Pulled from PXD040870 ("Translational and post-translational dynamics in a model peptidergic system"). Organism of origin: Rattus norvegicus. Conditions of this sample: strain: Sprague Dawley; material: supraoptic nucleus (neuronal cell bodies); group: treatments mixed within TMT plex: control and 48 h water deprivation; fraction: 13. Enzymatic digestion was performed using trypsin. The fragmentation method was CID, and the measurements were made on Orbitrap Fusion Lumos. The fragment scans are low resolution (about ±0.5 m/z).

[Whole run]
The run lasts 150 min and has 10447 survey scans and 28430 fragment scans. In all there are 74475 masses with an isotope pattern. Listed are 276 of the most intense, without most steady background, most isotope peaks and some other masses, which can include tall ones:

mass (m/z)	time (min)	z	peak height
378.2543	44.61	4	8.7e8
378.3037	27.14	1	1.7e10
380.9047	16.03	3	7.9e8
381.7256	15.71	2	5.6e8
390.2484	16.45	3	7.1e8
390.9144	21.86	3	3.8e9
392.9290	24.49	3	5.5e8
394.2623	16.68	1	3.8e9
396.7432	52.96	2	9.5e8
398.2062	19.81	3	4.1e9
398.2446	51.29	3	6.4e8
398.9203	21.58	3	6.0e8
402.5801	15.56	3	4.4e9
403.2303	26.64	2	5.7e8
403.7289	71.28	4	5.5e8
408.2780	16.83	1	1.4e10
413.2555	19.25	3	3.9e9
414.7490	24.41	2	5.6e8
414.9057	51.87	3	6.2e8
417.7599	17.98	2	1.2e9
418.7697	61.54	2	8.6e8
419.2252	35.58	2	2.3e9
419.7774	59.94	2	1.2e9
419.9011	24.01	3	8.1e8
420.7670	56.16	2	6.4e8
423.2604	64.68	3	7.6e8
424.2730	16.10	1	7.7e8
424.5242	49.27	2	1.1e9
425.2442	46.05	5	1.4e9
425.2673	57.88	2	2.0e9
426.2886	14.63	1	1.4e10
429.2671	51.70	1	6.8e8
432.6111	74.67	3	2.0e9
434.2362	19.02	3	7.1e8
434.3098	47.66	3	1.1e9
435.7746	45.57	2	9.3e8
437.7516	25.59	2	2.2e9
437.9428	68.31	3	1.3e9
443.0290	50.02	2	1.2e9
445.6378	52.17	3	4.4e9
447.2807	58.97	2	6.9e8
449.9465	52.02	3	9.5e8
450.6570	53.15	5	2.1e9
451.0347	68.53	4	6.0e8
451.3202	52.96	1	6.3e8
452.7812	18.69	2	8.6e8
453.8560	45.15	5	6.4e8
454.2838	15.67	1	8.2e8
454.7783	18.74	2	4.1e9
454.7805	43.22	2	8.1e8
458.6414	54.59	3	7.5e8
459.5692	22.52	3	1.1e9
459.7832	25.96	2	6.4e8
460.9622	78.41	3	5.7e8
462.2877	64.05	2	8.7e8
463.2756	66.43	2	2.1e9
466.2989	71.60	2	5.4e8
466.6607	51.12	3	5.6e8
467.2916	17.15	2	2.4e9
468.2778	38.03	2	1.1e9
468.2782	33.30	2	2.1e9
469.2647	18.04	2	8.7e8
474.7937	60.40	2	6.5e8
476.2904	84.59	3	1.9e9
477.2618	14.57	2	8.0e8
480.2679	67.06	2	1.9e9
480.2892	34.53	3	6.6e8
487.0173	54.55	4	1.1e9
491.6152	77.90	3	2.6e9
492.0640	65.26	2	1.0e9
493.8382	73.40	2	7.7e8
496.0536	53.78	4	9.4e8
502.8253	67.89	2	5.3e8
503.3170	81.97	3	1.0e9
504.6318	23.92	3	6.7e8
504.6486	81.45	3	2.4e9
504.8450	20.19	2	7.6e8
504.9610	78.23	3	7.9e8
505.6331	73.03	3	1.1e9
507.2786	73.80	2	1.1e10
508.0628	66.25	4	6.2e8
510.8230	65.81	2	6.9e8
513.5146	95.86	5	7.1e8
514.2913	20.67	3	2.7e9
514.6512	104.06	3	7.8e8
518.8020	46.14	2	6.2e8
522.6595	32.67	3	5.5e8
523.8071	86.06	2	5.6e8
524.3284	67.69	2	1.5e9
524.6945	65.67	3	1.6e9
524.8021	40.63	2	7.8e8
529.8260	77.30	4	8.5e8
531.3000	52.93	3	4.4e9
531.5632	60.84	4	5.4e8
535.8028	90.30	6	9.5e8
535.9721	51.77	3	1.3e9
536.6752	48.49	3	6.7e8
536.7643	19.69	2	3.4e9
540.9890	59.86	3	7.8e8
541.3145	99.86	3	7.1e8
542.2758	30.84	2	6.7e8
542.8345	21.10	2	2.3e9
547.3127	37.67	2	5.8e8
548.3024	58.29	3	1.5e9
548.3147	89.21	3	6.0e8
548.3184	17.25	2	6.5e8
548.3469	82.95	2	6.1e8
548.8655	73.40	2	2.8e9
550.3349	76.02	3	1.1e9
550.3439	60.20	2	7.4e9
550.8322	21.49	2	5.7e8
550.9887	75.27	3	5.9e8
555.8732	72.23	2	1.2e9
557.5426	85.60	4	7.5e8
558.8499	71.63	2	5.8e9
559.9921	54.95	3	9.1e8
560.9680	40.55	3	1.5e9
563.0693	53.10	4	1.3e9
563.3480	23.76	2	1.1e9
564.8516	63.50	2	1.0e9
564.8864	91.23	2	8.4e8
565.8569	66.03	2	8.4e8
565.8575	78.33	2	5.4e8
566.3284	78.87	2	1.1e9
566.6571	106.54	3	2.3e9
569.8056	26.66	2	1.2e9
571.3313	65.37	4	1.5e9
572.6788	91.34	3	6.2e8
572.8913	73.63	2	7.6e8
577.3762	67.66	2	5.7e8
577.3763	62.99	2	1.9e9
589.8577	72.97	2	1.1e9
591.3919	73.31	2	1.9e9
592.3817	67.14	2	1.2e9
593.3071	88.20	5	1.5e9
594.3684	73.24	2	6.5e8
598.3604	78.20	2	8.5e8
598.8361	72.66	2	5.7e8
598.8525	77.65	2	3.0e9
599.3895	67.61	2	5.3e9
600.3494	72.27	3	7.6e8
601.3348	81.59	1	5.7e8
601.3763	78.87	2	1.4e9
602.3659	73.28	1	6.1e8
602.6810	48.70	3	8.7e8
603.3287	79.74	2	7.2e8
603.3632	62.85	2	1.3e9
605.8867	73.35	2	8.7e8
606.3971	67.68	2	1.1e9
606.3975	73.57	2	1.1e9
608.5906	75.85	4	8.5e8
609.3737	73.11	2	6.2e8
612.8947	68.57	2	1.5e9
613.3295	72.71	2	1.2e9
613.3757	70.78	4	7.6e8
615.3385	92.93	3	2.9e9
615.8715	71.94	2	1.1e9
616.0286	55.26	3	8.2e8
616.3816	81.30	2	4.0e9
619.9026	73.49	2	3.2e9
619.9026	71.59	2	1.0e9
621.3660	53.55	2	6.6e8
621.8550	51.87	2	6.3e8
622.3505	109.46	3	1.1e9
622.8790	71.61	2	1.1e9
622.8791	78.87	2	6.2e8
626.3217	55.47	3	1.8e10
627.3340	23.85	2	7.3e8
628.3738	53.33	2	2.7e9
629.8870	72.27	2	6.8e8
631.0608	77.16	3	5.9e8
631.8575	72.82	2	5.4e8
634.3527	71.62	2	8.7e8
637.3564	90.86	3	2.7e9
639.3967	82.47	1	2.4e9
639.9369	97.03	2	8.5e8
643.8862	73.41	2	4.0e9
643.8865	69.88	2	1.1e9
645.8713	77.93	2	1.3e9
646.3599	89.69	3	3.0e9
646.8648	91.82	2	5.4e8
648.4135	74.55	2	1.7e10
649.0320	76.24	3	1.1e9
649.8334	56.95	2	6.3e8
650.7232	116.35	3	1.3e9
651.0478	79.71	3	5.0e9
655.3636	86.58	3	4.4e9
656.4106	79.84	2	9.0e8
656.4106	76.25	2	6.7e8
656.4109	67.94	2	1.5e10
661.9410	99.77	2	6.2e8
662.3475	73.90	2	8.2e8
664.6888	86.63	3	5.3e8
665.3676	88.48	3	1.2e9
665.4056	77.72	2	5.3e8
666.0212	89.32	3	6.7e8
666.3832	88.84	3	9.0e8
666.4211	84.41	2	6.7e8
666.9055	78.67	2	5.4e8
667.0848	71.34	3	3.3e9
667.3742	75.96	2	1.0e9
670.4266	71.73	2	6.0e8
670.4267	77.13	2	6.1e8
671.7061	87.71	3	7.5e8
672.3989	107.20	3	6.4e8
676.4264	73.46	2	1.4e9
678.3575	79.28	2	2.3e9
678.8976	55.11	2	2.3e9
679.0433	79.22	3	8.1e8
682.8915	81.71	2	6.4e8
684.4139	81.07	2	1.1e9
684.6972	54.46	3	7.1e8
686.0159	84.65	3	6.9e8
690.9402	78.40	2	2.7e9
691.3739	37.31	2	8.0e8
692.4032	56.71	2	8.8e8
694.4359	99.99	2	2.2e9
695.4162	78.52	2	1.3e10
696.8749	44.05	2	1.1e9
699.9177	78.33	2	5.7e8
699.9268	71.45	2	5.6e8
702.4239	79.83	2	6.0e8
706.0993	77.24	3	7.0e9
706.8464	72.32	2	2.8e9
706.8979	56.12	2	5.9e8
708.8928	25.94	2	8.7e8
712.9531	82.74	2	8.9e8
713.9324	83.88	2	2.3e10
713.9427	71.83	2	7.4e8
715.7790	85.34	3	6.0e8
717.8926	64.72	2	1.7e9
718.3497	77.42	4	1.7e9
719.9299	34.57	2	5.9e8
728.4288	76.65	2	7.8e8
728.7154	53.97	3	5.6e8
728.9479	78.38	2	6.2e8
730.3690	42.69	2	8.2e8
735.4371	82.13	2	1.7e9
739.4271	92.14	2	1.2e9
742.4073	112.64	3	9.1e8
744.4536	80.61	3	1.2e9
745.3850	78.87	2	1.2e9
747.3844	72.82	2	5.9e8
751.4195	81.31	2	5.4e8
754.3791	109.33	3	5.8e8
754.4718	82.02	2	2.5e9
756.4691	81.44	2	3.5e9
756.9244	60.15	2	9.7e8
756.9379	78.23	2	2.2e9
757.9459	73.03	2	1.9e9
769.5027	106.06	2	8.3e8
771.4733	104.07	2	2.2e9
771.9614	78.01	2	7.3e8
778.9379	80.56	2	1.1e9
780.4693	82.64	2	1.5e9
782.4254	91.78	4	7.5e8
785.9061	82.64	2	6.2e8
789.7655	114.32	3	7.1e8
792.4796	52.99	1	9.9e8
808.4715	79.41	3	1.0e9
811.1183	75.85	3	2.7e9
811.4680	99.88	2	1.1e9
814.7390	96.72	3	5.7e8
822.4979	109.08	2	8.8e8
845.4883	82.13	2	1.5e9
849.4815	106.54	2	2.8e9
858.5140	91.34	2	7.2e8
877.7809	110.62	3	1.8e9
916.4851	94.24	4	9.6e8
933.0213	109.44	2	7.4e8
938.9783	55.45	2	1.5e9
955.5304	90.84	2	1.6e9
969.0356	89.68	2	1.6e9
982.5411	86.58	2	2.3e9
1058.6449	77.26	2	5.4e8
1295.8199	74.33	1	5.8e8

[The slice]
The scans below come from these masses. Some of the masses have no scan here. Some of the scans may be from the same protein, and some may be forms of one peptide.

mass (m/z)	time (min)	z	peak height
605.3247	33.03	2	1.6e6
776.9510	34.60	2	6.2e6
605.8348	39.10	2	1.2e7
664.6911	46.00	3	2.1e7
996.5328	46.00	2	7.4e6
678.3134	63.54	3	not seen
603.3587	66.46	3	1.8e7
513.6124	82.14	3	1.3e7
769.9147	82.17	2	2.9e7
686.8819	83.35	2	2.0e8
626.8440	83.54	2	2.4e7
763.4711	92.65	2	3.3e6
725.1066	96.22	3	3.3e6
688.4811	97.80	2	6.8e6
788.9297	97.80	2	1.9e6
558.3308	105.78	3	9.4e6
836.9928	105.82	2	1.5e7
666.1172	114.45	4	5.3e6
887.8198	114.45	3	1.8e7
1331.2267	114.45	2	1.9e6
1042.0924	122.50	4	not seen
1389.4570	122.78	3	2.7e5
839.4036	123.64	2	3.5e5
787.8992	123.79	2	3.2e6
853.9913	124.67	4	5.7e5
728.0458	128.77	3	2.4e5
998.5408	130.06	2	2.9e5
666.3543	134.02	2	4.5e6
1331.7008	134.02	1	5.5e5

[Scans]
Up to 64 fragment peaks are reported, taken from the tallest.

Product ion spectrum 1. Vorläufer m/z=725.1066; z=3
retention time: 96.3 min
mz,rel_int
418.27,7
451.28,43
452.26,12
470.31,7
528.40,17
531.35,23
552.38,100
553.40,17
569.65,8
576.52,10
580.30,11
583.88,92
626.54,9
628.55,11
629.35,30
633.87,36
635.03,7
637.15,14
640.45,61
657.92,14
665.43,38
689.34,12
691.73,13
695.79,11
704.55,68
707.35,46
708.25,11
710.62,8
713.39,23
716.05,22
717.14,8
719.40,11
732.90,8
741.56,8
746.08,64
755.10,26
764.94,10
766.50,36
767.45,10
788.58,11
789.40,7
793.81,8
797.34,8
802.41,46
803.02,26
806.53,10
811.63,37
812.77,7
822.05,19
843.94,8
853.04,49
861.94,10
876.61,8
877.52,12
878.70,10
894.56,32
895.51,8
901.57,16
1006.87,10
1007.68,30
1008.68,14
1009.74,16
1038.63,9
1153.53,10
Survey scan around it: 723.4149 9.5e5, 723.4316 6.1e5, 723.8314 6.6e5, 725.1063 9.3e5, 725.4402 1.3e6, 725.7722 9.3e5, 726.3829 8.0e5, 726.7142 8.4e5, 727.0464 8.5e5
Peptide call: (+304.21)-LIPLC(+57.02)HQLQTITK(+304.21)
ID confidence: secure, 99%
Protein: Alpha-catulin (Ctnnal1, D4A739)
Peak identities: 418.27 = b1, 451.28 = y1, 452.26 = y1 M+1, 531.35 = b2, 552.38 = y2, 553.40 = y2 M+1, 583.88 = b7^2+, 637.15 = y8^2+, 640.45 = b8^2+, 665.43 = y3, 704.55 = b9^2+, 719.40 = p-H2O^3+, 741.56 = b4, 746.08 = b10-H2O^2+, 755.10 = b10^2+, 766.50 = y4, 767.45 = y4 M+1, 811.63 = b11^2+, 822.05 = y11^2+, 853.04 = b12-H2O^2+, 861.94 = b12^2+, 876.61 = y5-H2O, 877.52 = y5-NH3, 894.56 = y5, 895.51 = y5 M+1, 901.57 = b5, 1007.68 = y6, 1008.68 = y6 M+1, 1038.63 = b6

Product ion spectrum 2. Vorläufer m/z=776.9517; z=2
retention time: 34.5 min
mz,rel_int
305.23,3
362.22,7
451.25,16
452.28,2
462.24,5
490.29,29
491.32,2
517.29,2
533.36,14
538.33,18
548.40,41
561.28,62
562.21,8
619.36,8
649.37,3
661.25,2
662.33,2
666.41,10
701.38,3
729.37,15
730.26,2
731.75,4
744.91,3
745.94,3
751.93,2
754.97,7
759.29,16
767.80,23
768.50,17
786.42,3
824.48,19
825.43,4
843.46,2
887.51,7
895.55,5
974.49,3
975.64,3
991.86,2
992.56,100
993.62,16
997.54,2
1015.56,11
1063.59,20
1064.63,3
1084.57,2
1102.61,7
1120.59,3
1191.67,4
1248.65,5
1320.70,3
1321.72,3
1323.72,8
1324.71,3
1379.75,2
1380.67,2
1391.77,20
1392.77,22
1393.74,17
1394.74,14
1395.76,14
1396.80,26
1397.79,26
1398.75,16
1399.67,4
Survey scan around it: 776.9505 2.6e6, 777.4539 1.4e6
Peptide call: (+304.21)-GQAPAGTQSK(+304.21)
ID confidence: secure, 99%
Protein: Protein transport protein sec16 (Sec16a, A0A8I5ZTA3)
Peak identities: 362.22 = b1, 451.25 = y1, 452.28 = y1 M+1, 462.24 = a2, 490.29 = b2, 491.32 = b2 M+1, 533.36 = a3, 538.33 = y2, 561.28 = b3, 562.21 = b3 M+1, 649.37 = y3-NH3, 666.41 = y3, 701.38 = a5, 729.37 = b5, 730.26 = b5 M+1, 767.80 = p-H2O^2+, 786.42 = b6, 824.48 = y5, 825.43 = y5 M+1, 887.51 = b7, 895.55 = y6, 974.49 = y7-H2O, 975.64 = y7-H2O M+1, 992.56 = y7, 993.62 = y7 M+1, 997.54 = b8-H2O, 1015.56 = b8, 1063.59 = y8, 1064.63 = y8 M+1, 1084.57 = b9-H2O, 1102.61 = b9, 1191.67 = y9

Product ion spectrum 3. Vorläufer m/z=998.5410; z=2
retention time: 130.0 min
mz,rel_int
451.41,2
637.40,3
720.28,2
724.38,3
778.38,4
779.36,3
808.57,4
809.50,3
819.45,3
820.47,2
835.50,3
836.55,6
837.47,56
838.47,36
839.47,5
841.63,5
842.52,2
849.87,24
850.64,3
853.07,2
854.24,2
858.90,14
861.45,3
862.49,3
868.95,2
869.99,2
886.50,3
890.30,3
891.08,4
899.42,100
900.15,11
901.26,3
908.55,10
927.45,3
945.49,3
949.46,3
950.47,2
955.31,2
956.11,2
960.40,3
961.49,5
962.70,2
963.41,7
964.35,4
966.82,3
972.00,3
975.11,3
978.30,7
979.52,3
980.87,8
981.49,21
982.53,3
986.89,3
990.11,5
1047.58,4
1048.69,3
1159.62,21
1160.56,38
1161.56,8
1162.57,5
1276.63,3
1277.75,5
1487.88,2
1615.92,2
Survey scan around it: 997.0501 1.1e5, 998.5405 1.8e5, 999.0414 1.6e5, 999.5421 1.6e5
Peptide call: (+304.21)-FANSLPINDPLQTVY
ID confidence: probable, 85%
Also possible: none of these [outside chance, 15%]
Protein: Protein transport protein sec16 (Sec16a, A0A8I5ZTA3)
Peak identities: 637.40 = b3, 720.28 = y6, 724.38 = b4, 819.45 = b5-H2O, 835.50 = y7, 837.47 = b5, 838.47 = b5 M+1, 949.46 = y8, 950.47 = y8 M+1, 1047.58 = b7, 1048.69 = b7 M+1, 1159.62 = y10, 1276.63 = b9

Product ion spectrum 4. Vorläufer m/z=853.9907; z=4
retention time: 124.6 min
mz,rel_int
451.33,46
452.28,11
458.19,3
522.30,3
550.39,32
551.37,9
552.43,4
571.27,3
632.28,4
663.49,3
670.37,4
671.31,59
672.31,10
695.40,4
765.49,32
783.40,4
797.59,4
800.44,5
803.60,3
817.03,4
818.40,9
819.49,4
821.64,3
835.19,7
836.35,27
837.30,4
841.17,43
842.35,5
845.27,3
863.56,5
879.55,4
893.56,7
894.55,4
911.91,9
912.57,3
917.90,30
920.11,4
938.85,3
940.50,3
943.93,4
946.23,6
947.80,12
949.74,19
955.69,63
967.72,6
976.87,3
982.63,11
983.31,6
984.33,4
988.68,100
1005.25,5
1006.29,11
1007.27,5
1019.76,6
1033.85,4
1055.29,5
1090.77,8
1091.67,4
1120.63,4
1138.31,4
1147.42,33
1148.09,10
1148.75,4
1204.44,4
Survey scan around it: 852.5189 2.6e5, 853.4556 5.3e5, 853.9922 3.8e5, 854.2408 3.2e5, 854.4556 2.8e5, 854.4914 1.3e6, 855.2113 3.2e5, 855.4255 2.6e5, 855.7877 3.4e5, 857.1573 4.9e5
Peptide call: (+304.21)-LISLTSALDENK(+304.21)DGNINIDDLVK(+304.21)
ID confidence: secure, 99%
Protein: Mitochondrial proton/calcium exchanger protein (Letm1, Q5XIN6)
Peak identities: 451.33 = y1, 452.28 = y1 M+1, 550.39 = y2, 551.37 = y2 M+1, 663.49 = y3, 893.56 = y5, 894.55 = y5 M+1, 947.80 = b12^2+, 1005.25 = b13^2+, 1090.77 = b15^2+, 1120.63 = y7, 1147.42 = b16^2+

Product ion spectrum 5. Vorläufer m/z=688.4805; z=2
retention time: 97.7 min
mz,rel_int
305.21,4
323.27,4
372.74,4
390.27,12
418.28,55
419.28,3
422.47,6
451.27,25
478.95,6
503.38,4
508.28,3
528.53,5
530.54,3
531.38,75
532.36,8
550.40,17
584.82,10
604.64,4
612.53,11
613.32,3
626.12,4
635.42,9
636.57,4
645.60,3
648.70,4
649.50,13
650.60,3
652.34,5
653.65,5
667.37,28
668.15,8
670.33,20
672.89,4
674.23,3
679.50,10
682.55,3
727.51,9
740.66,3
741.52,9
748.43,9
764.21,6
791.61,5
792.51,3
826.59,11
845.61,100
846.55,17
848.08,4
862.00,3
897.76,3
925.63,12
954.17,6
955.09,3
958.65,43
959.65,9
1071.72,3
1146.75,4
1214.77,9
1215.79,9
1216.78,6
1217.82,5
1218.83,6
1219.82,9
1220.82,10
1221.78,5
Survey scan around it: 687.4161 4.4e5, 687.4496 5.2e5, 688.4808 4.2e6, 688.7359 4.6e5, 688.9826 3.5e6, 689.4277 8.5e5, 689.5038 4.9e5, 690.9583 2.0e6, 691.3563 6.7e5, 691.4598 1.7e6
Peptide call: (+304.21)-IIPVVVK(+304.21)
ID confidence: uncertain, 50%
Also possible: (+304.21)-LLPVVVK(+304.21) [uncertain, 50%]
Protein: Mitochondrial proton/calcium exchanger protein (Letm1, Q5XIN6) (or a close relative)
Peak identities (best match): 390.27 = a1, 418.28 = b1, 419.28 = b1 M+1, 451.27 = y1, 503.38 = a2, 531.38 = b2, 550.40 = y2, 649.50 = y3, 650.60 = y3 M+1, 679.50 = p-H2O^2+, 727.51 = b4, 748.43 = y4, 826.59 = b5, 845.61 = y5, 846.55 = y5 M+1, 925.63 = b6, 958.65 = y6, 959.65 = y6 M+1

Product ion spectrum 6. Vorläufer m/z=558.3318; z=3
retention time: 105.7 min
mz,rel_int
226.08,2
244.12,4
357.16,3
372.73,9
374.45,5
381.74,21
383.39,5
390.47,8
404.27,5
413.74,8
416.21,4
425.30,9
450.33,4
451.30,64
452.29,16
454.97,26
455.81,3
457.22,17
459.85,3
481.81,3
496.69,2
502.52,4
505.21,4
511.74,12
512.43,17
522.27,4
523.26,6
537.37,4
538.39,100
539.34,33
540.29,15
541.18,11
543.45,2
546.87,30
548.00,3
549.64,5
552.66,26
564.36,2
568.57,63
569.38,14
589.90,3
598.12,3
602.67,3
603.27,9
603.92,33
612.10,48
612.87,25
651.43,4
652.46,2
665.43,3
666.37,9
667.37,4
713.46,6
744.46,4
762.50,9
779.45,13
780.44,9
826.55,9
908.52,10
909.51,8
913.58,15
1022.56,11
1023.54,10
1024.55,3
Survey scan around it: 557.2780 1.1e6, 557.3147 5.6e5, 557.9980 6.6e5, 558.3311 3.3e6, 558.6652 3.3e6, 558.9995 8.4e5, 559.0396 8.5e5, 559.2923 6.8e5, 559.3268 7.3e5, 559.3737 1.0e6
Peptide call: (+304.21)-VFDLENLSK(+304.21)
ID confidence: secure, 99%
Protein: Aspartoacylase (Aspa, Q9R1T5)
Peak identities: 383.39 = y4^2+, 404.27 = b1, 451.30 = y1, 452.29 = y1 M+1, 454.97 = b5^2+, 511.74 = b6^2+, 523.26 = a2, 538.39 = y2, 539.34 = y2 M+1, 552.66 = p-H2O^3+, 568.57 = b7^2+, 612.10 = b8^2+, 651.43 = y3, 666.37 = b3, 667.37 = b3 M+1, 779.45 = b4, 908.52 = b5, 1022.56 = b6

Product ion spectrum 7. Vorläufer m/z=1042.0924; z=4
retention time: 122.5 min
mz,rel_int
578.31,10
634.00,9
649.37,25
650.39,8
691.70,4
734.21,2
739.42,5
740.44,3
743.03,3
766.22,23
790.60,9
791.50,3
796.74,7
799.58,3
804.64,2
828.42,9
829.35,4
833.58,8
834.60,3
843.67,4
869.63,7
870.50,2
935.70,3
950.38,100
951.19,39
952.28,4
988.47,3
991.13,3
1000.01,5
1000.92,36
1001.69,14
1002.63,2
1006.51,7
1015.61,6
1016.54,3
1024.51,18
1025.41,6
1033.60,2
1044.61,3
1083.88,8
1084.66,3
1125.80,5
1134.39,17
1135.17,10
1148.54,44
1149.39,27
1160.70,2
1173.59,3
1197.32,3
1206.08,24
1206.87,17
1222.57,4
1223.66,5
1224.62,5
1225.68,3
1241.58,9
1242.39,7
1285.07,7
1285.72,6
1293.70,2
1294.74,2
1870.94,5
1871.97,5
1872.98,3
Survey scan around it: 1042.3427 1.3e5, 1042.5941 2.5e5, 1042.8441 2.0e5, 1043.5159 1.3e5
Peptide call: (+304.21)-DSAAPSPIPAADSLSADPVVTPPLPLPLK(+304.21)PGEPALR
ID confidence: probable, 90%
Protein: peptidylprolyl isomerase (Fkbp15, A0A8I6A7U0)
Peak identities: 578.31 = b3, 649.37 = b4, 650.39 = b4 M+1, 691.70 = y10^2+, 739.42 = y7, 740.44 = y7 M+1, 766.22 = y19^3+, 796.74 = y12^2+, 833.58 = b6, 834.60 = b6 M+1, 950.38 = y15^2+, 1000.92 = y16^2+, 1083.88 = b20^2+, 1134.39 = b21^2+, 1148.54 = y19^2+, 1206.08 = y20^2+, 1241.58 = y21^2+, 1870.94 = b17, 1871.97 = b17 M+1

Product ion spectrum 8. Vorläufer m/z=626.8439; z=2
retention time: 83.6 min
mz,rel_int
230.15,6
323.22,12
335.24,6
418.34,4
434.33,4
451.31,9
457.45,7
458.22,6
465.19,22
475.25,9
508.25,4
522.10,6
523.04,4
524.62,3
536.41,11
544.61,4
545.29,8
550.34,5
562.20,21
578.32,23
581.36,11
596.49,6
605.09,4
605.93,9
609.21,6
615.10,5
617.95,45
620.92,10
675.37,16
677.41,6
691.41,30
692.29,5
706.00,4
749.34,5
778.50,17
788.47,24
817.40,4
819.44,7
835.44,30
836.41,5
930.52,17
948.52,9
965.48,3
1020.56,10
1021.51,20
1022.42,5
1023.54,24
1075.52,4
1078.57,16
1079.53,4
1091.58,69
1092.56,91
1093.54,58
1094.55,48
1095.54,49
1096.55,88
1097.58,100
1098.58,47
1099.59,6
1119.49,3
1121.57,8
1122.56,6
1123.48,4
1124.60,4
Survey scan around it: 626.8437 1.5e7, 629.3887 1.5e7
Peptide call: (+304.21)-C(+57.02)IISGWGR
ID confidence: secure, 99%
Protein: Complement factor I (Cfi, Q9WUW3)
Peak identities: 418.34 = y3, 465.19 = b1, 475.25 = y4, 545.29 = y5-NH3, 550.34 = a2, 562.20 = y5, 578.32 = b2, 617.95 = p-H2O^2+, 675.37 = y6, 691.41 = b3, 692.29 = b3 M+1, 778.50 = b4, 788.47 = y7, 817.40 = b5-H2O, 835.44 = b5, 836.41 = b5 M+1, 1021.51 = b6, 1022.42 = b6 M+1, 1078.57 = b7, 1079.53 = b7 M+1

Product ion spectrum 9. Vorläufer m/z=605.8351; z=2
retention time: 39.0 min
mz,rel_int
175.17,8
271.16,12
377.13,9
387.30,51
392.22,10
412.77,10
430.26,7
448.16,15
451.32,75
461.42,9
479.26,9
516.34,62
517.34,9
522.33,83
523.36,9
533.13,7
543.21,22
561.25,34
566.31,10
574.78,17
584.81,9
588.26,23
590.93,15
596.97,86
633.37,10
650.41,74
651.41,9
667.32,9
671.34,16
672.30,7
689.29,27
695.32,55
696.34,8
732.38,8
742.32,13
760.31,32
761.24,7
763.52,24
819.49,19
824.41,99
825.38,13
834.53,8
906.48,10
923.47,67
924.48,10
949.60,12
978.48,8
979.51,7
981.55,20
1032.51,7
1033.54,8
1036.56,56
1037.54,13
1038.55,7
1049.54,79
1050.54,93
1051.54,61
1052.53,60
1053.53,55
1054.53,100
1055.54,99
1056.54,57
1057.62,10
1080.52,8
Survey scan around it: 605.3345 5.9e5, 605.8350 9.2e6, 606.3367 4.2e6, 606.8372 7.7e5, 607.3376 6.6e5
Peptide call: (+304.21)-SSSEEVLR
ID confidence: secure, 99%
Protein: Disheveled-associated activator of morphogenesis 1 (Daam1, A0A8I6GM04)
Peak identities: 175.17 = y1, 271.16 = y2-NH3, 387.30 = y3, 392.22 = b1, 451.32 = a2, 461.42 = b2-H2O, 479.26 = b2, 516.34 = y4, 517.34 = y4 M+1, 566.31 = b3, 596.97 = p-H2O^2+, 667.32 = a4, 695.32 = b4, 696.34 = b4 M+1, 732.38 = y6, 819.49 = y7, 824.41 = b5, 825.38 = b5 M+1, 923.47 = b6, 924.48 = b6 M+1, 1036.56 = b7, 1037.54 = b7 M+1

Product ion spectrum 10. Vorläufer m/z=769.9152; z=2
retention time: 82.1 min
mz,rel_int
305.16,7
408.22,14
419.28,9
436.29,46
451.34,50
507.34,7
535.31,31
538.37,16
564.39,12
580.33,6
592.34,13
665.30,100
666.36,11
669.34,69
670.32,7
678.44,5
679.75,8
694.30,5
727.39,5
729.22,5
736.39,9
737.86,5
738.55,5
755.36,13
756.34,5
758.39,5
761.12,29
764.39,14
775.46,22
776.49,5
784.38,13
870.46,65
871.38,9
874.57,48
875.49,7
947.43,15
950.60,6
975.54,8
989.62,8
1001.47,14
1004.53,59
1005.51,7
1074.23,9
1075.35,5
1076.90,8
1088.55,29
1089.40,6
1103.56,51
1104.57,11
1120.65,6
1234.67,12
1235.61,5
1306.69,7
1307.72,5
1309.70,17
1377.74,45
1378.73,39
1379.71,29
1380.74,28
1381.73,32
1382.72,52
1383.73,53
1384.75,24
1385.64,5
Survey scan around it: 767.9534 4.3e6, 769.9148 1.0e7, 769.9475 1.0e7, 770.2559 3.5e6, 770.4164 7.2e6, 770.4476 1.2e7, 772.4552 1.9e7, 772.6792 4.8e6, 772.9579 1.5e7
Peptide call: (+304.21)-MVGYDMSK(+304.21)
ID confidence: secure, 99%
Protein: Sterol carrier protein 2 (Scp2, P11915)
Peak identities: 408.22 = a1, 436.29 = b1, 451.34 = y1, 507.34 = a2, 535.31 = b2, 538.37 = y2, 564.39 = a3, 592.34 = b3, 669.34 = y3, 670.32 = y3 M+1, 727.39 = a4, 755.36 = b4, 756.34 = b4 M+1, 761.12 = p-H2O^2+, 784.38 = y4, 870.46 = b5, 871.38 = b5 M+1, 947.43 = y5, 1001.47 = b6, 1004.53 = y6, 1005.51 = y6 M+1, 1088.55 = b7, 1089.40 = b7 M+1, 1103.56 = y7, 1104.57 = y7 M+1

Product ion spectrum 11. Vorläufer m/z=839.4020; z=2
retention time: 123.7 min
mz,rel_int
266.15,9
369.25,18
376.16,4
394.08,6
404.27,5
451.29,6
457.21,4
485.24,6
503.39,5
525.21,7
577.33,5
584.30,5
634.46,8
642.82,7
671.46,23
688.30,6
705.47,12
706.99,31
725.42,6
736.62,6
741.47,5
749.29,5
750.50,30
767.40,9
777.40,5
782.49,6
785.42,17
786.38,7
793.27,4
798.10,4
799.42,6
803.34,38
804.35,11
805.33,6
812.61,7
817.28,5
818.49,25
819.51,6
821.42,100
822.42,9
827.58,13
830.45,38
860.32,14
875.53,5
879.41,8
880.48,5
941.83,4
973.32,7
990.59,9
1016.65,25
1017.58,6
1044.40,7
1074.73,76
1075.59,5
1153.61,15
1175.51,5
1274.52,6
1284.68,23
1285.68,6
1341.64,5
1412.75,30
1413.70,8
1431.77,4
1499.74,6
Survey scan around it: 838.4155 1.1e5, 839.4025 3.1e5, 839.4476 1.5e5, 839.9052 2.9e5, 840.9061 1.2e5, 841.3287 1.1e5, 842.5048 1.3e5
Peptide call: (+304.21)-VVMALGDYMGASC(+57.02)
ID confidence: secure, 99%
Protein: a variant or close relative of Eukaryotic initiation factor 4A-II (Eif4a2, Q5RKI1)
Peak identities: 266.15 = y2, 376.16 = y4-H2O, 394.08 = y4, 404.27 = b1, 485.24 = b2-H2O, 503.39 = b2, 525.21 = y5, 634.46 = b3, 688.30 = y6, 705.47 = b4, 803.34 = y7, 804.35 = y7 M+1, 818.49 = b5, 819.51 = b5 M+1, 830.45 = p-H2O^2+, 860.32 = y8, 875.53 = b6, 973.32 = y9, 990.59 = b7, 1044.40 = y10, 1153.61 = b8, 1175.51 = y11, 1274.52 = y12, 1284.68 = b9, 1285.68 = b9 M+1, 1341.64 = b10, 1412.75 = b11, 1413.70 = b11 M+1, 1499.74 = b12

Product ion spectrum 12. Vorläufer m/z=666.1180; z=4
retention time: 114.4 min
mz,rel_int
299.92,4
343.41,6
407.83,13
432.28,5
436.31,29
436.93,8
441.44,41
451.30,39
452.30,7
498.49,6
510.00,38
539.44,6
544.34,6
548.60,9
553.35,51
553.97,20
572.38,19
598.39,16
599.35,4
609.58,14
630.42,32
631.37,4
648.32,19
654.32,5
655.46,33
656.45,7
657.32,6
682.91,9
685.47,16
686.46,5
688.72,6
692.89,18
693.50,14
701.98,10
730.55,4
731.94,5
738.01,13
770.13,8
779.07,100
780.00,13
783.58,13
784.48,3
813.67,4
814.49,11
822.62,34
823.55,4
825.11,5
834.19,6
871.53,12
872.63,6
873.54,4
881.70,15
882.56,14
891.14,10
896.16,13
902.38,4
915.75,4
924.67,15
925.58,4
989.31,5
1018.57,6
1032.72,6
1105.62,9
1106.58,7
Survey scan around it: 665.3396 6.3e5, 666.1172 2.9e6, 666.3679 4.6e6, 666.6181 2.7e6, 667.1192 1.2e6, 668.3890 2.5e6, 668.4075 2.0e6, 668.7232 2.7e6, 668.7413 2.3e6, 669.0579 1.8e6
Peptide call: (+304.21)-APVIEGFSPTVYTNPEGFK(+304.21)
ID confidence: secure, 99%
Protein: HIG1 domain family, member 2A (Higd2a, F7FGX2)
Peak identities: 407.83 = b5^2+, 436.31 = b6^2+, 441.44 = y5^2+, 451.30 = y1, 452.30 = y1 M+1, 510.00 = b7^2+, 544.34 = a3, 553.35 = b8^2+, 572.38 = b3, 598.39 = y2, 599.35 = y2 M+1, 630.42 = y8^2+, 655.46 = y3, 656.45 = y3 M+1, 685.47 = b4, 686.46 = b4 M+1, 692.89 = b11-H2O^2+, 701.98 = b11^2+, 730.55 = y10^2+, 779.07 = y11^2+, 783.58 = b12^2+, 814.49 = b5, 822.62 = y12^2+, 871.53 = b6, 872.63 = b6 M+1, 891.14 = b14^2+, 896.16 = y13^2+, 924.67 = y14^2+, 1018.57 = b7, 1032.72 = b17^2+, 1105.62 = b8, 1106.58 = b8 M+1

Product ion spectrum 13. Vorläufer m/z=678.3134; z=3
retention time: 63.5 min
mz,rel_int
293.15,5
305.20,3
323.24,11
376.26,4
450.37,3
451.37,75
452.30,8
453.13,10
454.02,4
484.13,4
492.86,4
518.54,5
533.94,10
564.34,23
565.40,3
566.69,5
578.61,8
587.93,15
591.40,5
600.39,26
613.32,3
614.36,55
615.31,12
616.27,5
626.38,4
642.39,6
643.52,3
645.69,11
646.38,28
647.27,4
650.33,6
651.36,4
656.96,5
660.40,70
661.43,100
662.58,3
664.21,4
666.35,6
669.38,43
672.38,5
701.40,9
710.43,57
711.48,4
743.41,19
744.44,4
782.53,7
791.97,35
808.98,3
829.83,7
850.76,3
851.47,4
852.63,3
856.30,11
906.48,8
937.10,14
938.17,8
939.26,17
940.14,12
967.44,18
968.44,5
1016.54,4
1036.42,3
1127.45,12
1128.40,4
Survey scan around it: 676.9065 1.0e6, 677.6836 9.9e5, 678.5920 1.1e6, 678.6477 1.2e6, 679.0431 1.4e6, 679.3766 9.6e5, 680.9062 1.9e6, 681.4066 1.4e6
Peptide call: (+304.21)-SC(+57.02)DDGQC(+57.02)YEYK(+304.21)
ID confidence: secure, 99%
Protein: Thrombospondin type-1 domain-containing protein 7A (Thsd7a, F1MA97)
Peak identities: 451.37 = y1, 452.30 = y1 M+1, 533.94 = y5^2+, 564.34 = b7^2+, 614.36 = y2, 615.31 = y2 M+1, 626.38 = y7^2+, 645.69 = b8^2+, 701.40 = b9-H2O^2+, 710.43 = b9^2+, 743.41 = y3, 744.44 = y3 M+1, 791.97 = b10^2+, 906.48 = y4, 967.44 = b6, 968.44 = b6 M+1, 1127.45 = b7, 1128.40 = b7 M+1

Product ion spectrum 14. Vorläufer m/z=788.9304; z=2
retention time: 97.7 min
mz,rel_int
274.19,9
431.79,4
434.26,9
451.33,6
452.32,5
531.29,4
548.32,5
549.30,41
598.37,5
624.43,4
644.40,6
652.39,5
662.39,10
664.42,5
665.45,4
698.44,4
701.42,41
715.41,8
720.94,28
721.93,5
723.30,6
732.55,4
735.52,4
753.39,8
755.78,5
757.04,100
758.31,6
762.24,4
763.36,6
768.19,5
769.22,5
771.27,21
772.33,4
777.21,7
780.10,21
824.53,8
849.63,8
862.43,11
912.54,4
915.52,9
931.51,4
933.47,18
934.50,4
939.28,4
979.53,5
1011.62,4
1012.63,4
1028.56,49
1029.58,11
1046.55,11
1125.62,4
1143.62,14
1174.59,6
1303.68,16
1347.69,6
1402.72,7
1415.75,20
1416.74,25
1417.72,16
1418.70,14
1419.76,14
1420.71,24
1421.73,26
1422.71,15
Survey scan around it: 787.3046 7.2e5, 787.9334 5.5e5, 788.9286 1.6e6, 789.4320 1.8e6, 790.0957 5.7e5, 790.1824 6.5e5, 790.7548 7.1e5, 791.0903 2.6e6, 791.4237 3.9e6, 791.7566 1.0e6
Peptide call: (+304.21)-EDLEAALQEVR
ID confidence: secure, 99%
Protein: Catenin alpha 3 (Ctnna3, A0A0G2JX81)
Peak identities: 274.19 = y2, 434.26 = b1, 549.30 = b2, 662.39 = b3, 698.44 = y6-NH3, 715.41 = y6, 763.36 = a4, 780.10 = p-H2O^2+, 862.43 = b5, 915.52 = y8, 933.47 = b6, 934.50 = b6 M+1, 1011.62 = y9-NH3, 1028.56 = y9, 1029.58 = y9 M+1, 1046.55 = b7, 1125.62 = y10-H2O, 1143.62 = y10, 1174.59 = b8, 1303.68 = b9, 1402.72 = b10

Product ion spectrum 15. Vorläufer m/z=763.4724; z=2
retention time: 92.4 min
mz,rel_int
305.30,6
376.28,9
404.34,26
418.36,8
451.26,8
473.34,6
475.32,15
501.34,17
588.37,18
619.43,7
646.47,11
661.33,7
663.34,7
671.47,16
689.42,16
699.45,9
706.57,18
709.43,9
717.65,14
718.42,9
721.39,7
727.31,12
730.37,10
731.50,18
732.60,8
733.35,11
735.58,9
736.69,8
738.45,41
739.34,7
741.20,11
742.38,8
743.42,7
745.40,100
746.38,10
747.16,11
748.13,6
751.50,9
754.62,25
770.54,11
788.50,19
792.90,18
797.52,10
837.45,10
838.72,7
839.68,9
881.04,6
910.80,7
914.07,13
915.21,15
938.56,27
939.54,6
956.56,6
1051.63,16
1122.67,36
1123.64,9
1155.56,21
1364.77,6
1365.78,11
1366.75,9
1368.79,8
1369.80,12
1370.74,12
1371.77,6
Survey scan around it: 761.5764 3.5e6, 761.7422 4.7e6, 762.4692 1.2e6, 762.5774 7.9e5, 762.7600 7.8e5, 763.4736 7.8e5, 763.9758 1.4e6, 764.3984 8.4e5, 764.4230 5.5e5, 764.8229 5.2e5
Peptide call: (+304.21)-VAITVPAPQLGR
ID confidence: secure, 99%
Protein: Phosphatidylinositol 3,4,5-trisphosphate 5-phosphatase 2 (Inppl1, Q9WVR3)
Peak identities: 376.28 = a1, 404.34 = b1, 473.34 = y4, 475.32 = b2, 588.37 = b3, 661.33 = a4, 671.47 = b4-H2O, 689.42 = b4, 721.39 = y7-NH3, 738.45 = y7, 739.34 = y7 M+1, 754.62 = p-H2O^2+, 770.54 = b5-H2O, 788.50 = b5, 837.45 = y8, 938.56 = y9, 939.54 = y9 M+1, 956.56 = b7, 1051.63 = y10, 1122.67 = y11, 1123.64 = y11 M+1

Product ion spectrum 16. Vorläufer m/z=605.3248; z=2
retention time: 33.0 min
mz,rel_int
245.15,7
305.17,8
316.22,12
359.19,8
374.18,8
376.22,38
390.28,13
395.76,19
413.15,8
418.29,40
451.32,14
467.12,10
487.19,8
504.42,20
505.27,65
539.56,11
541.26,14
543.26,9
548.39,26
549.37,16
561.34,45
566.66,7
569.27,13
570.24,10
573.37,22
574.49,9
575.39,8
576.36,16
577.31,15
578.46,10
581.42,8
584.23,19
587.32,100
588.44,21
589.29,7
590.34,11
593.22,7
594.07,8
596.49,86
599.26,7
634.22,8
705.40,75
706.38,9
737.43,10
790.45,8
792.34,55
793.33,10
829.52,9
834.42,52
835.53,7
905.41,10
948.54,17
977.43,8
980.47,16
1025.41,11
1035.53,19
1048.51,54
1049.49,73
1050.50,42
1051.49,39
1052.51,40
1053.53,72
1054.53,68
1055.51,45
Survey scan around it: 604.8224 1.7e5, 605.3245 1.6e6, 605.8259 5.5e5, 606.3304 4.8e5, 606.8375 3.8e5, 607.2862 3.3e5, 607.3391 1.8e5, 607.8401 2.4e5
Peptide call: (+304.21)-LSAEENSR
ID confidence: secure, 99%
Protein: Nesprin-2 (Syne2, A0A8I5ZNW6)
Peak identities: 245.15 = y2-NH3, 359.19 = y3-NH3, 376.22 = y3, 390.28 = a1, 418.29 = b1, 487.19 = y4-H2O or b2-H2O, 505.27 = y4, 548.39 = a3, 576.36 = b3, 596.49 = p-H2O^2+, 634.22 = y5, 705.40 = y6 or b4, 792.34 = y7, 793.33 = y7 M+1, 834.42 = b5, 835.53 = b5 M+1, 948.54 = b6, 1035.53 = b7

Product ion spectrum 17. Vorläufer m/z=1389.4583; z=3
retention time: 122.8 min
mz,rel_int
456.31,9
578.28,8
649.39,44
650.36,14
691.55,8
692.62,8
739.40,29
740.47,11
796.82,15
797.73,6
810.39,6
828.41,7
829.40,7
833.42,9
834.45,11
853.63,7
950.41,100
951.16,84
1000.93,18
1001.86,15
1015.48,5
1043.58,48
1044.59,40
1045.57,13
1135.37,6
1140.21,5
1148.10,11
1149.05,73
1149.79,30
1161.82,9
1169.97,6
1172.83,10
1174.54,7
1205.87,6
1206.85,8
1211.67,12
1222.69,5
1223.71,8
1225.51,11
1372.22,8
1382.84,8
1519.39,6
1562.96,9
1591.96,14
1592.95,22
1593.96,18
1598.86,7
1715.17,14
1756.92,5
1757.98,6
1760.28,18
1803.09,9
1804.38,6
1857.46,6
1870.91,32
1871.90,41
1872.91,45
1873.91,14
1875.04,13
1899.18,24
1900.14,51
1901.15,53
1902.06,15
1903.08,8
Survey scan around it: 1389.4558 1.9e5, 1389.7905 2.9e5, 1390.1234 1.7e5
Peptide call: (+304.21)-DSAAPSPIPAADSLSADPVVTPPLPLPLK(+304.21)PGEPALR at M+1
ID confidence: probable, 90%
Protein: peptidylprolyl isomerase (Fkbp15, A0A8I6A7U0)
Peak identities: 456.31 = y4, 578.28 = b3, 649.39 = b4, 650.36 = b4 M+1, 691.55 = y10^2+, 739.40 = y7, 740.47 = y7 M+1, 796.82 = y12^2+, 833.42 = b6, 950.41 = y15^2+, 1000.93 = y16^2+, 1015.48 = a8, 1043.58 = b8, 1044.59 = b8 M+1, 1148.10 = y19^2+, 1205.87 = y20^2+, 1211.67 = b10, 1591.96 = y12, 1870.91 = b17, 1871.90 = b17 M+1, 1899.18 = y15

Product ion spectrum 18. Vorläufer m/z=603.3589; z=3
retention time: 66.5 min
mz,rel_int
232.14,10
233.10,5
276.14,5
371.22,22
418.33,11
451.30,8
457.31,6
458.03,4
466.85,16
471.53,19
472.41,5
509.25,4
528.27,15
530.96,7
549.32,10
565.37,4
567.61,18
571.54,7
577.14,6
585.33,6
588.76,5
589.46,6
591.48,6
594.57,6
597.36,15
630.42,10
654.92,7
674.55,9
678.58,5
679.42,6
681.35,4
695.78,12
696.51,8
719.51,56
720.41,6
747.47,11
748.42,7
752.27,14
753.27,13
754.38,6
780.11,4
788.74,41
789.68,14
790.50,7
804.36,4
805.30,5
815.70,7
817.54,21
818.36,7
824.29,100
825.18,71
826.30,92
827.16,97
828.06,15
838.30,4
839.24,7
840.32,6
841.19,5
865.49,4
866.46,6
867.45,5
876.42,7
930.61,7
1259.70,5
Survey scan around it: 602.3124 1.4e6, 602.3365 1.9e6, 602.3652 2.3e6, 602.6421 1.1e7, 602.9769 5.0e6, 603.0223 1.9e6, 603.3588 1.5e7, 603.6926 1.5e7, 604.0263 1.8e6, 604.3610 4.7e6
Peptide call: (+304.21)-IMPTEK(+304.21)EPVR
ID confidence: secure, 99%
Protein: Sodium-coupled neutral amino acid transporter 3 (Slc38a3, Q9JHZ9)
Peak identities: 371.22 = y3, 418.33 = b1, 466.85 = y5^2+, 549.32 = b2, 597.36 = p-H2O^3+, 630.42 = y8^2+, 654.92 = b6^2+, 695.78 = y9^2+, 719.51 = b7^2+, 747.47 = b4, 748.42 = b4 M+1, 817.54 = b9^2+, 876.42 = b5, 1259.70 = y8

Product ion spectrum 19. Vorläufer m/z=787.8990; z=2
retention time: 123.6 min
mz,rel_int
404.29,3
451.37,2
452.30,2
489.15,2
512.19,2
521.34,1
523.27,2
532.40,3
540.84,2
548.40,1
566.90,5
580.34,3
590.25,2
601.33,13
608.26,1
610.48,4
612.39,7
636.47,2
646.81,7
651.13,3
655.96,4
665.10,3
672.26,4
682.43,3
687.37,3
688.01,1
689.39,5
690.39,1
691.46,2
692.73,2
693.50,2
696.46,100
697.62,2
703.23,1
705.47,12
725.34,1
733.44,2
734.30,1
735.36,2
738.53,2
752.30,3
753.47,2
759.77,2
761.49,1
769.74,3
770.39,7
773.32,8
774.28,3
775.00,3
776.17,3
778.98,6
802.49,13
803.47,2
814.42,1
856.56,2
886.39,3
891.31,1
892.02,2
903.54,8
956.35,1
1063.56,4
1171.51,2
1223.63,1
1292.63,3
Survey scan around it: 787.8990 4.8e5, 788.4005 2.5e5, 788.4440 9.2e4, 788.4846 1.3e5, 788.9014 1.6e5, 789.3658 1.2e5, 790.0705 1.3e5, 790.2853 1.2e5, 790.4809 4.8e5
Peptide call: (+304.21)-VDGLLTC(+57.02)C(+57.02)SVF
ID confidence: secure, 99%
Protein: N(G),N(G)-dimethylarginine dimethylaminohydrolase 1 (Ddah1, O08557)
Peak identities: 404.29 = b1, 512.19 = y4, 672.26 = y5, 689.39 = b4, 690.39 = b4 M+1, 773.32 = y6, 774.28 = y6 M+1, 778.98 = p-H2O^2+, 802.49 = b5, 803.47 = b5 M+1, 886.39 = y7, 903.54 = b6, 1063.56 = b7, 1171.51 = y10, 1223.63 = b8, 1292.63 = b9-H2O

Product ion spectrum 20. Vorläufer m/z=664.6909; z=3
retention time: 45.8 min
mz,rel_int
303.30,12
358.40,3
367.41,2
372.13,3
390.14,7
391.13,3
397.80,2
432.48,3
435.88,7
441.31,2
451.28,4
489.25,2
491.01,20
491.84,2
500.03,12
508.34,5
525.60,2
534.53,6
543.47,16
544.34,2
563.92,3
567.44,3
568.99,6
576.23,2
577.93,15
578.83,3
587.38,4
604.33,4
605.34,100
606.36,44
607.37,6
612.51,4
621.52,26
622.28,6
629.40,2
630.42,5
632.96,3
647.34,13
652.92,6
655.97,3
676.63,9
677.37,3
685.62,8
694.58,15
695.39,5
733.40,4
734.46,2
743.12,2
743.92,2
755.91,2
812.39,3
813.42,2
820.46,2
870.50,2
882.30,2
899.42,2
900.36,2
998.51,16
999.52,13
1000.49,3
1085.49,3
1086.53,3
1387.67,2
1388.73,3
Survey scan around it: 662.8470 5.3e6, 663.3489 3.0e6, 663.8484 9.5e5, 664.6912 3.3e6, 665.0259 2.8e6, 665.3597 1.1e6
Peptide call: (+304.21)-AM(+15.99)STTSVSSSQPGK(+304.21)
ID confidence: secure, 99%
Protein: Drebrin-like protein (Dbnl, Q9JHL4)
Peak identities: 303.30 = y3^2+, 367.41 = y4^2+, 451.28 = y1, 491.01 = b7-H2O^2+, 500.03 = b7^2+, 508.34 = y2, 543.47 = b8^2+, 577.93 = b9-H2O^2+, 605.34 = y3, 606.36 = y3 M+1, 621.52 = b10-H2O^2+, 630.42 = b10^2+, 685.62 = b11-H2O^2+, 694.58 = b11^2+, 733.40 = y4, 734.46 = y4 M+1, 743.12 = b12^2+, 812.39 = b5, 813.42 = b5 M+1, 820.46 = y5, 899.42 = b6, 998.51 = b7, 1085.49 = b8, 1387.67 = b11

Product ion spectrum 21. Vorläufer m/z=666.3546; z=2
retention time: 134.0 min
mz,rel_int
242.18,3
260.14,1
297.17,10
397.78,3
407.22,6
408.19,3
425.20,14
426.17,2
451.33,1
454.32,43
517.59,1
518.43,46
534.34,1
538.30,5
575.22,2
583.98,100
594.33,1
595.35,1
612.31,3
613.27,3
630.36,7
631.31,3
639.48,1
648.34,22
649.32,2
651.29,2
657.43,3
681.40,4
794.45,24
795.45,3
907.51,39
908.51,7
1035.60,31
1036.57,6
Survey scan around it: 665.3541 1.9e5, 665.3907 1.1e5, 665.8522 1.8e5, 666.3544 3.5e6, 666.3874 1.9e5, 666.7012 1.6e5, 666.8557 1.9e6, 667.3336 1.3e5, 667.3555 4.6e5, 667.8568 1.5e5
Peptide call: (+304.21)-NDFLIQMF
ID confidence: secure, 99%
Protein: Aspartoacylase (Aspa, Q9R1T5)
Peak identities: 297.17 = y2, 407.22 = y3-H2O, 425.20 = y3, 426.17 = y3 M+1, 534.34 = b2, 538.30 = y4, 657.43 = p-H2O^2+, 681.40 = b3, 794.45 = b4, 795.45 = b4 M+1, 907.51 = b5, 908.51 = b5 M+1, 1035.60 = b6, 1036.57 = b6 M+1

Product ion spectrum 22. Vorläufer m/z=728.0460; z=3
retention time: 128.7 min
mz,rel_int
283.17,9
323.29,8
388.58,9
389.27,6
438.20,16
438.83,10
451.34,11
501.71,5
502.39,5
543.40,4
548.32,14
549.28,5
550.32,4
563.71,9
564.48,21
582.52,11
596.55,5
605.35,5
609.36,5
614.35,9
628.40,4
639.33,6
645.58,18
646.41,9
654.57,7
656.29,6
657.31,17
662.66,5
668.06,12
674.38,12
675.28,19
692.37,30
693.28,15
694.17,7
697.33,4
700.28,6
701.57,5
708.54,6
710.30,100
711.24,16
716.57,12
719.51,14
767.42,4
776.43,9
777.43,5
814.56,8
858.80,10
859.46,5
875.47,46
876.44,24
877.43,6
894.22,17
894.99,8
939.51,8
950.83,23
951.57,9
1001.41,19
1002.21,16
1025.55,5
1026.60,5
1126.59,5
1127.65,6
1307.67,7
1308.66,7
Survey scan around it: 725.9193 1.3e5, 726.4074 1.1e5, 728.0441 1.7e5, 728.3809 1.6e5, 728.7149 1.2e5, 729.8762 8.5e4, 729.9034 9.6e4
Peptide call: (+304.21)-ENPMVPIGC(+57.02)LGTAAALTY
ID confidence: probable, 90%
Protein: HIG1 domain family, member 2A (Higd2a, F7FGX2)
Peak identities: 283.17 = y2, 323.29 = b3^2+, 548.32 = b2, 549.28 = b2 M+1, 609.36 = y6, 628.40 = b3-NH3, 645.58 = b3 or y13-H2O^2+, 692.37 = y7-H2O, 693.28 = y7-H2O M+1, 708.54 = b10^2+, 710.30 = y7, 711.24 = y7 M+1, 767.42 = y8, 776.43 = b4, 777.43 = b4 M+1, 858.80 = b14^2+, 875.47 = b5, 876.44 = b5 M+1, 894.22 = b15^2+, 950.83 = b16^2+, 1001.41 = b17^2+, 1307.67 = y13

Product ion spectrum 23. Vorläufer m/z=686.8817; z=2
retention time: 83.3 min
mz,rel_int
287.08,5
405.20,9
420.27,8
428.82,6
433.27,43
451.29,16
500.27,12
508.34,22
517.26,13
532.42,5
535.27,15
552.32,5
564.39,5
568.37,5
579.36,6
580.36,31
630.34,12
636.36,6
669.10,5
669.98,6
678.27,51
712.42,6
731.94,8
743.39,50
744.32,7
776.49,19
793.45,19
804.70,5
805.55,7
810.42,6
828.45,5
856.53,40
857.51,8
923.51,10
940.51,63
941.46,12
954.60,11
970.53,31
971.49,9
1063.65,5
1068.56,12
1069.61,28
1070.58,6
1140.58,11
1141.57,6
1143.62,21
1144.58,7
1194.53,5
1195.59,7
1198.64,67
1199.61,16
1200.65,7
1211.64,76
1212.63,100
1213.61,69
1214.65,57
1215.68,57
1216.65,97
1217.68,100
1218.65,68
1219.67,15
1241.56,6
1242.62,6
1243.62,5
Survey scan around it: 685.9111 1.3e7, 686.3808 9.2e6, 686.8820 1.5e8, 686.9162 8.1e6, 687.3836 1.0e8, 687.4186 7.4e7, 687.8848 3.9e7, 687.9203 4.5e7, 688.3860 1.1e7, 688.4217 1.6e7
Peptide call: (+304.21)-QFYINVER
ID confidence: secure, 99%
Protein: Eukaryotic initiation factor 4A-II (Eif4a2, Q5RKI1)
Peak identities: 287.08 = y2-NH3, 405.20 = a1, 433.27 = b1, 500.27 = y4-NH3, 517.26 = y4, 552.32 = a2, 580.36 = b2, 630.34 = y5, 678.27 = p-H2O^2+, 743.39 = b3, 744.32 = b3 M+1, 776.49 = y6-NH3, 793.45 = y6, 828.45 = a4, 856.53 = b4, 857.51 = b4 M+1, 923.51 = y7-NH3, 940.51 = y7, 941.46 = y7 M+1, 970.53 = b5, 971.49 = b5 M+1, 1069.61 = b6, 1070.58 = b6 M+1, 1198.64 = b7, 1199.61 = b7 M+1

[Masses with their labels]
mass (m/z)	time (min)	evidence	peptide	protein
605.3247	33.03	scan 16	(+304.21)-LSAEENSR	Syne2
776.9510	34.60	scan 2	(+304.21)-GQAPAGTQSK(+304.21)	Sec16a
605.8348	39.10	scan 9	(+304.21)-SSSEEVLR	Daam1
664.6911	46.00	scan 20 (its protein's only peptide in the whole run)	(+304.21)-AM(+15.99)STTSVSSSQPGK(+304.21)	Dbnl (rests on one peptide)
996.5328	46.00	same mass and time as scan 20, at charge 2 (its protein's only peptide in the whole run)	(+304.21)-AM(+15.99)STTSVSSSQPGK(+304.21)	Dbnl (rests on one peptide)
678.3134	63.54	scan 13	(+304.21)-SC(+57.02)DDGQC(+57.02)YEYK(+304.21)	Thsd7a
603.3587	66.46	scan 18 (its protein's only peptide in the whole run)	(+304.21)-IMPTEK(+304.21)EPVR	Slc38a3 (rests on one peptide)
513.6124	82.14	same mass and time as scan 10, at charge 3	(+304.21)-MVGYDMSK(+304.21)	Scp2
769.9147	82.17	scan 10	(+304.21)-MVGYDMSK(+304.21)	Scp2
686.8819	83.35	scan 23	(+304.21)-QFYINVER	Eif4a2
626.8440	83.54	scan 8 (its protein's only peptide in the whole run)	(+304.21)-C(+57.02)IISGWGR	Cfi (rests on one peptide)
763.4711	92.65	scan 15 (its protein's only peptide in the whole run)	(+304.21)-VAITVPAPQLGR	Inppl1 (rests on one peptide)
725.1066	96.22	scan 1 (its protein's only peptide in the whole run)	(+304.21)-LIPLC(+57.02)HQLQTITK(+304.21)	Ctnnal1 (rests on one peptide)
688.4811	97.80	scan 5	(+304.21)-IIPVVVK(+304.21) (I or L uncertain)	Letm1 (or a close relative)
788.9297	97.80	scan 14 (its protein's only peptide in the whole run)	(+304.21)-EDLEAALQEVR	Ctnna3 (rests on one peptide)
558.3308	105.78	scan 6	(+304.21)-VFDLENLSK(+304.21)	Aspa
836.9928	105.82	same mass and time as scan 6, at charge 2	(+304.21)-VFDLENLSK(+304.21)	Aspa
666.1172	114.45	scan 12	(+304.21)-APVIEGFSPTVYTNPEGFK(+304.21)	Higd2a
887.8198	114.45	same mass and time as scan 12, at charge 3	(+304.21)-APVIEGFSPTVYTNPEGFK(+304.21)	Higd2a
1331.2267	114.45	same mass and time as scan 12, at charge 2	(+304.21)-APVIEGFSPTVYTNPEGFK(+304.21)	Higd2a
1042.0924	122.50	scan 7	(+304.21)-DSAAPSPIPAADSLSADPVVTPPLPLPLK(+304.21)PGEPALR	Fkbp15
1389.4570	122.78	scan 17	(+304.21)-DSAAPSPIPAADSLSADPVVTPPLPLPLK(+304.21)PGEPALR at M+1	Fkbp15
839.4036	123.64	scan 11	(+304.21)-VVMALGDYMGASC(+57.02)	a variant or close relative of Eif4a2
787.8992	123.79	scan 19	(+304.21)-VDGLLTC(+57.02)C(+57.02)SVF	Ddah1
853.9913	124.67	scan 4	(+304.21)-LISLTSALDENK(+304.21)DGNINIDDLVK(+304.21)	Letm1
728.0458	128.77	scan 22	(+304.21)-ENPMVPIGC(+57.02)LGTAAALTY	Higd2a
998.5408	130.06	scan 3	(+304.21)-FANSLPINDPLQTVY	Sec16a
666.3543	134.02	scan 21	(+304.21)-NDFLIQMF	Aspa
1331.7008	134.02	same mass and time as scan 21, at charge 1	(+304.21)-NDFLIQMF	Aspa

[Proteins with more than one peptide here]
- Scans 2 and 3: 2 peptides of Protein transport protein sec16 (Sec16a, A0A8I5ZTA3). These scans cover residues 1668-1682 and 2255-2264 of its 2366 residues.
- Scans 4 and 5: 2 peptides of Mitochondrial proton/calcium exchanger protein (Letm1, Q5XIN6). These scans cover residues 223-229 and 668-690 of its 739 residues. 1 of the peptides could also come from a close relative.
- Scans 6 and 21: 2 peptides of Aspartoacylase (Aspa, Q9R1T5). These scans cover residues 71-79 and 132-139 of its 312 residues.
- Scans 11 and 23: 2 peptides of Eukaryotic initiation factor 4A-II (Eif4a2, Q5RKI1) or of its close relatives.
- Scans 12 and 22: 2 peptides of HIG1 domain family, member 2A (Higd2a, F7FGX2). These scans cover residues 18-36 and 45-62 of its 106 residues.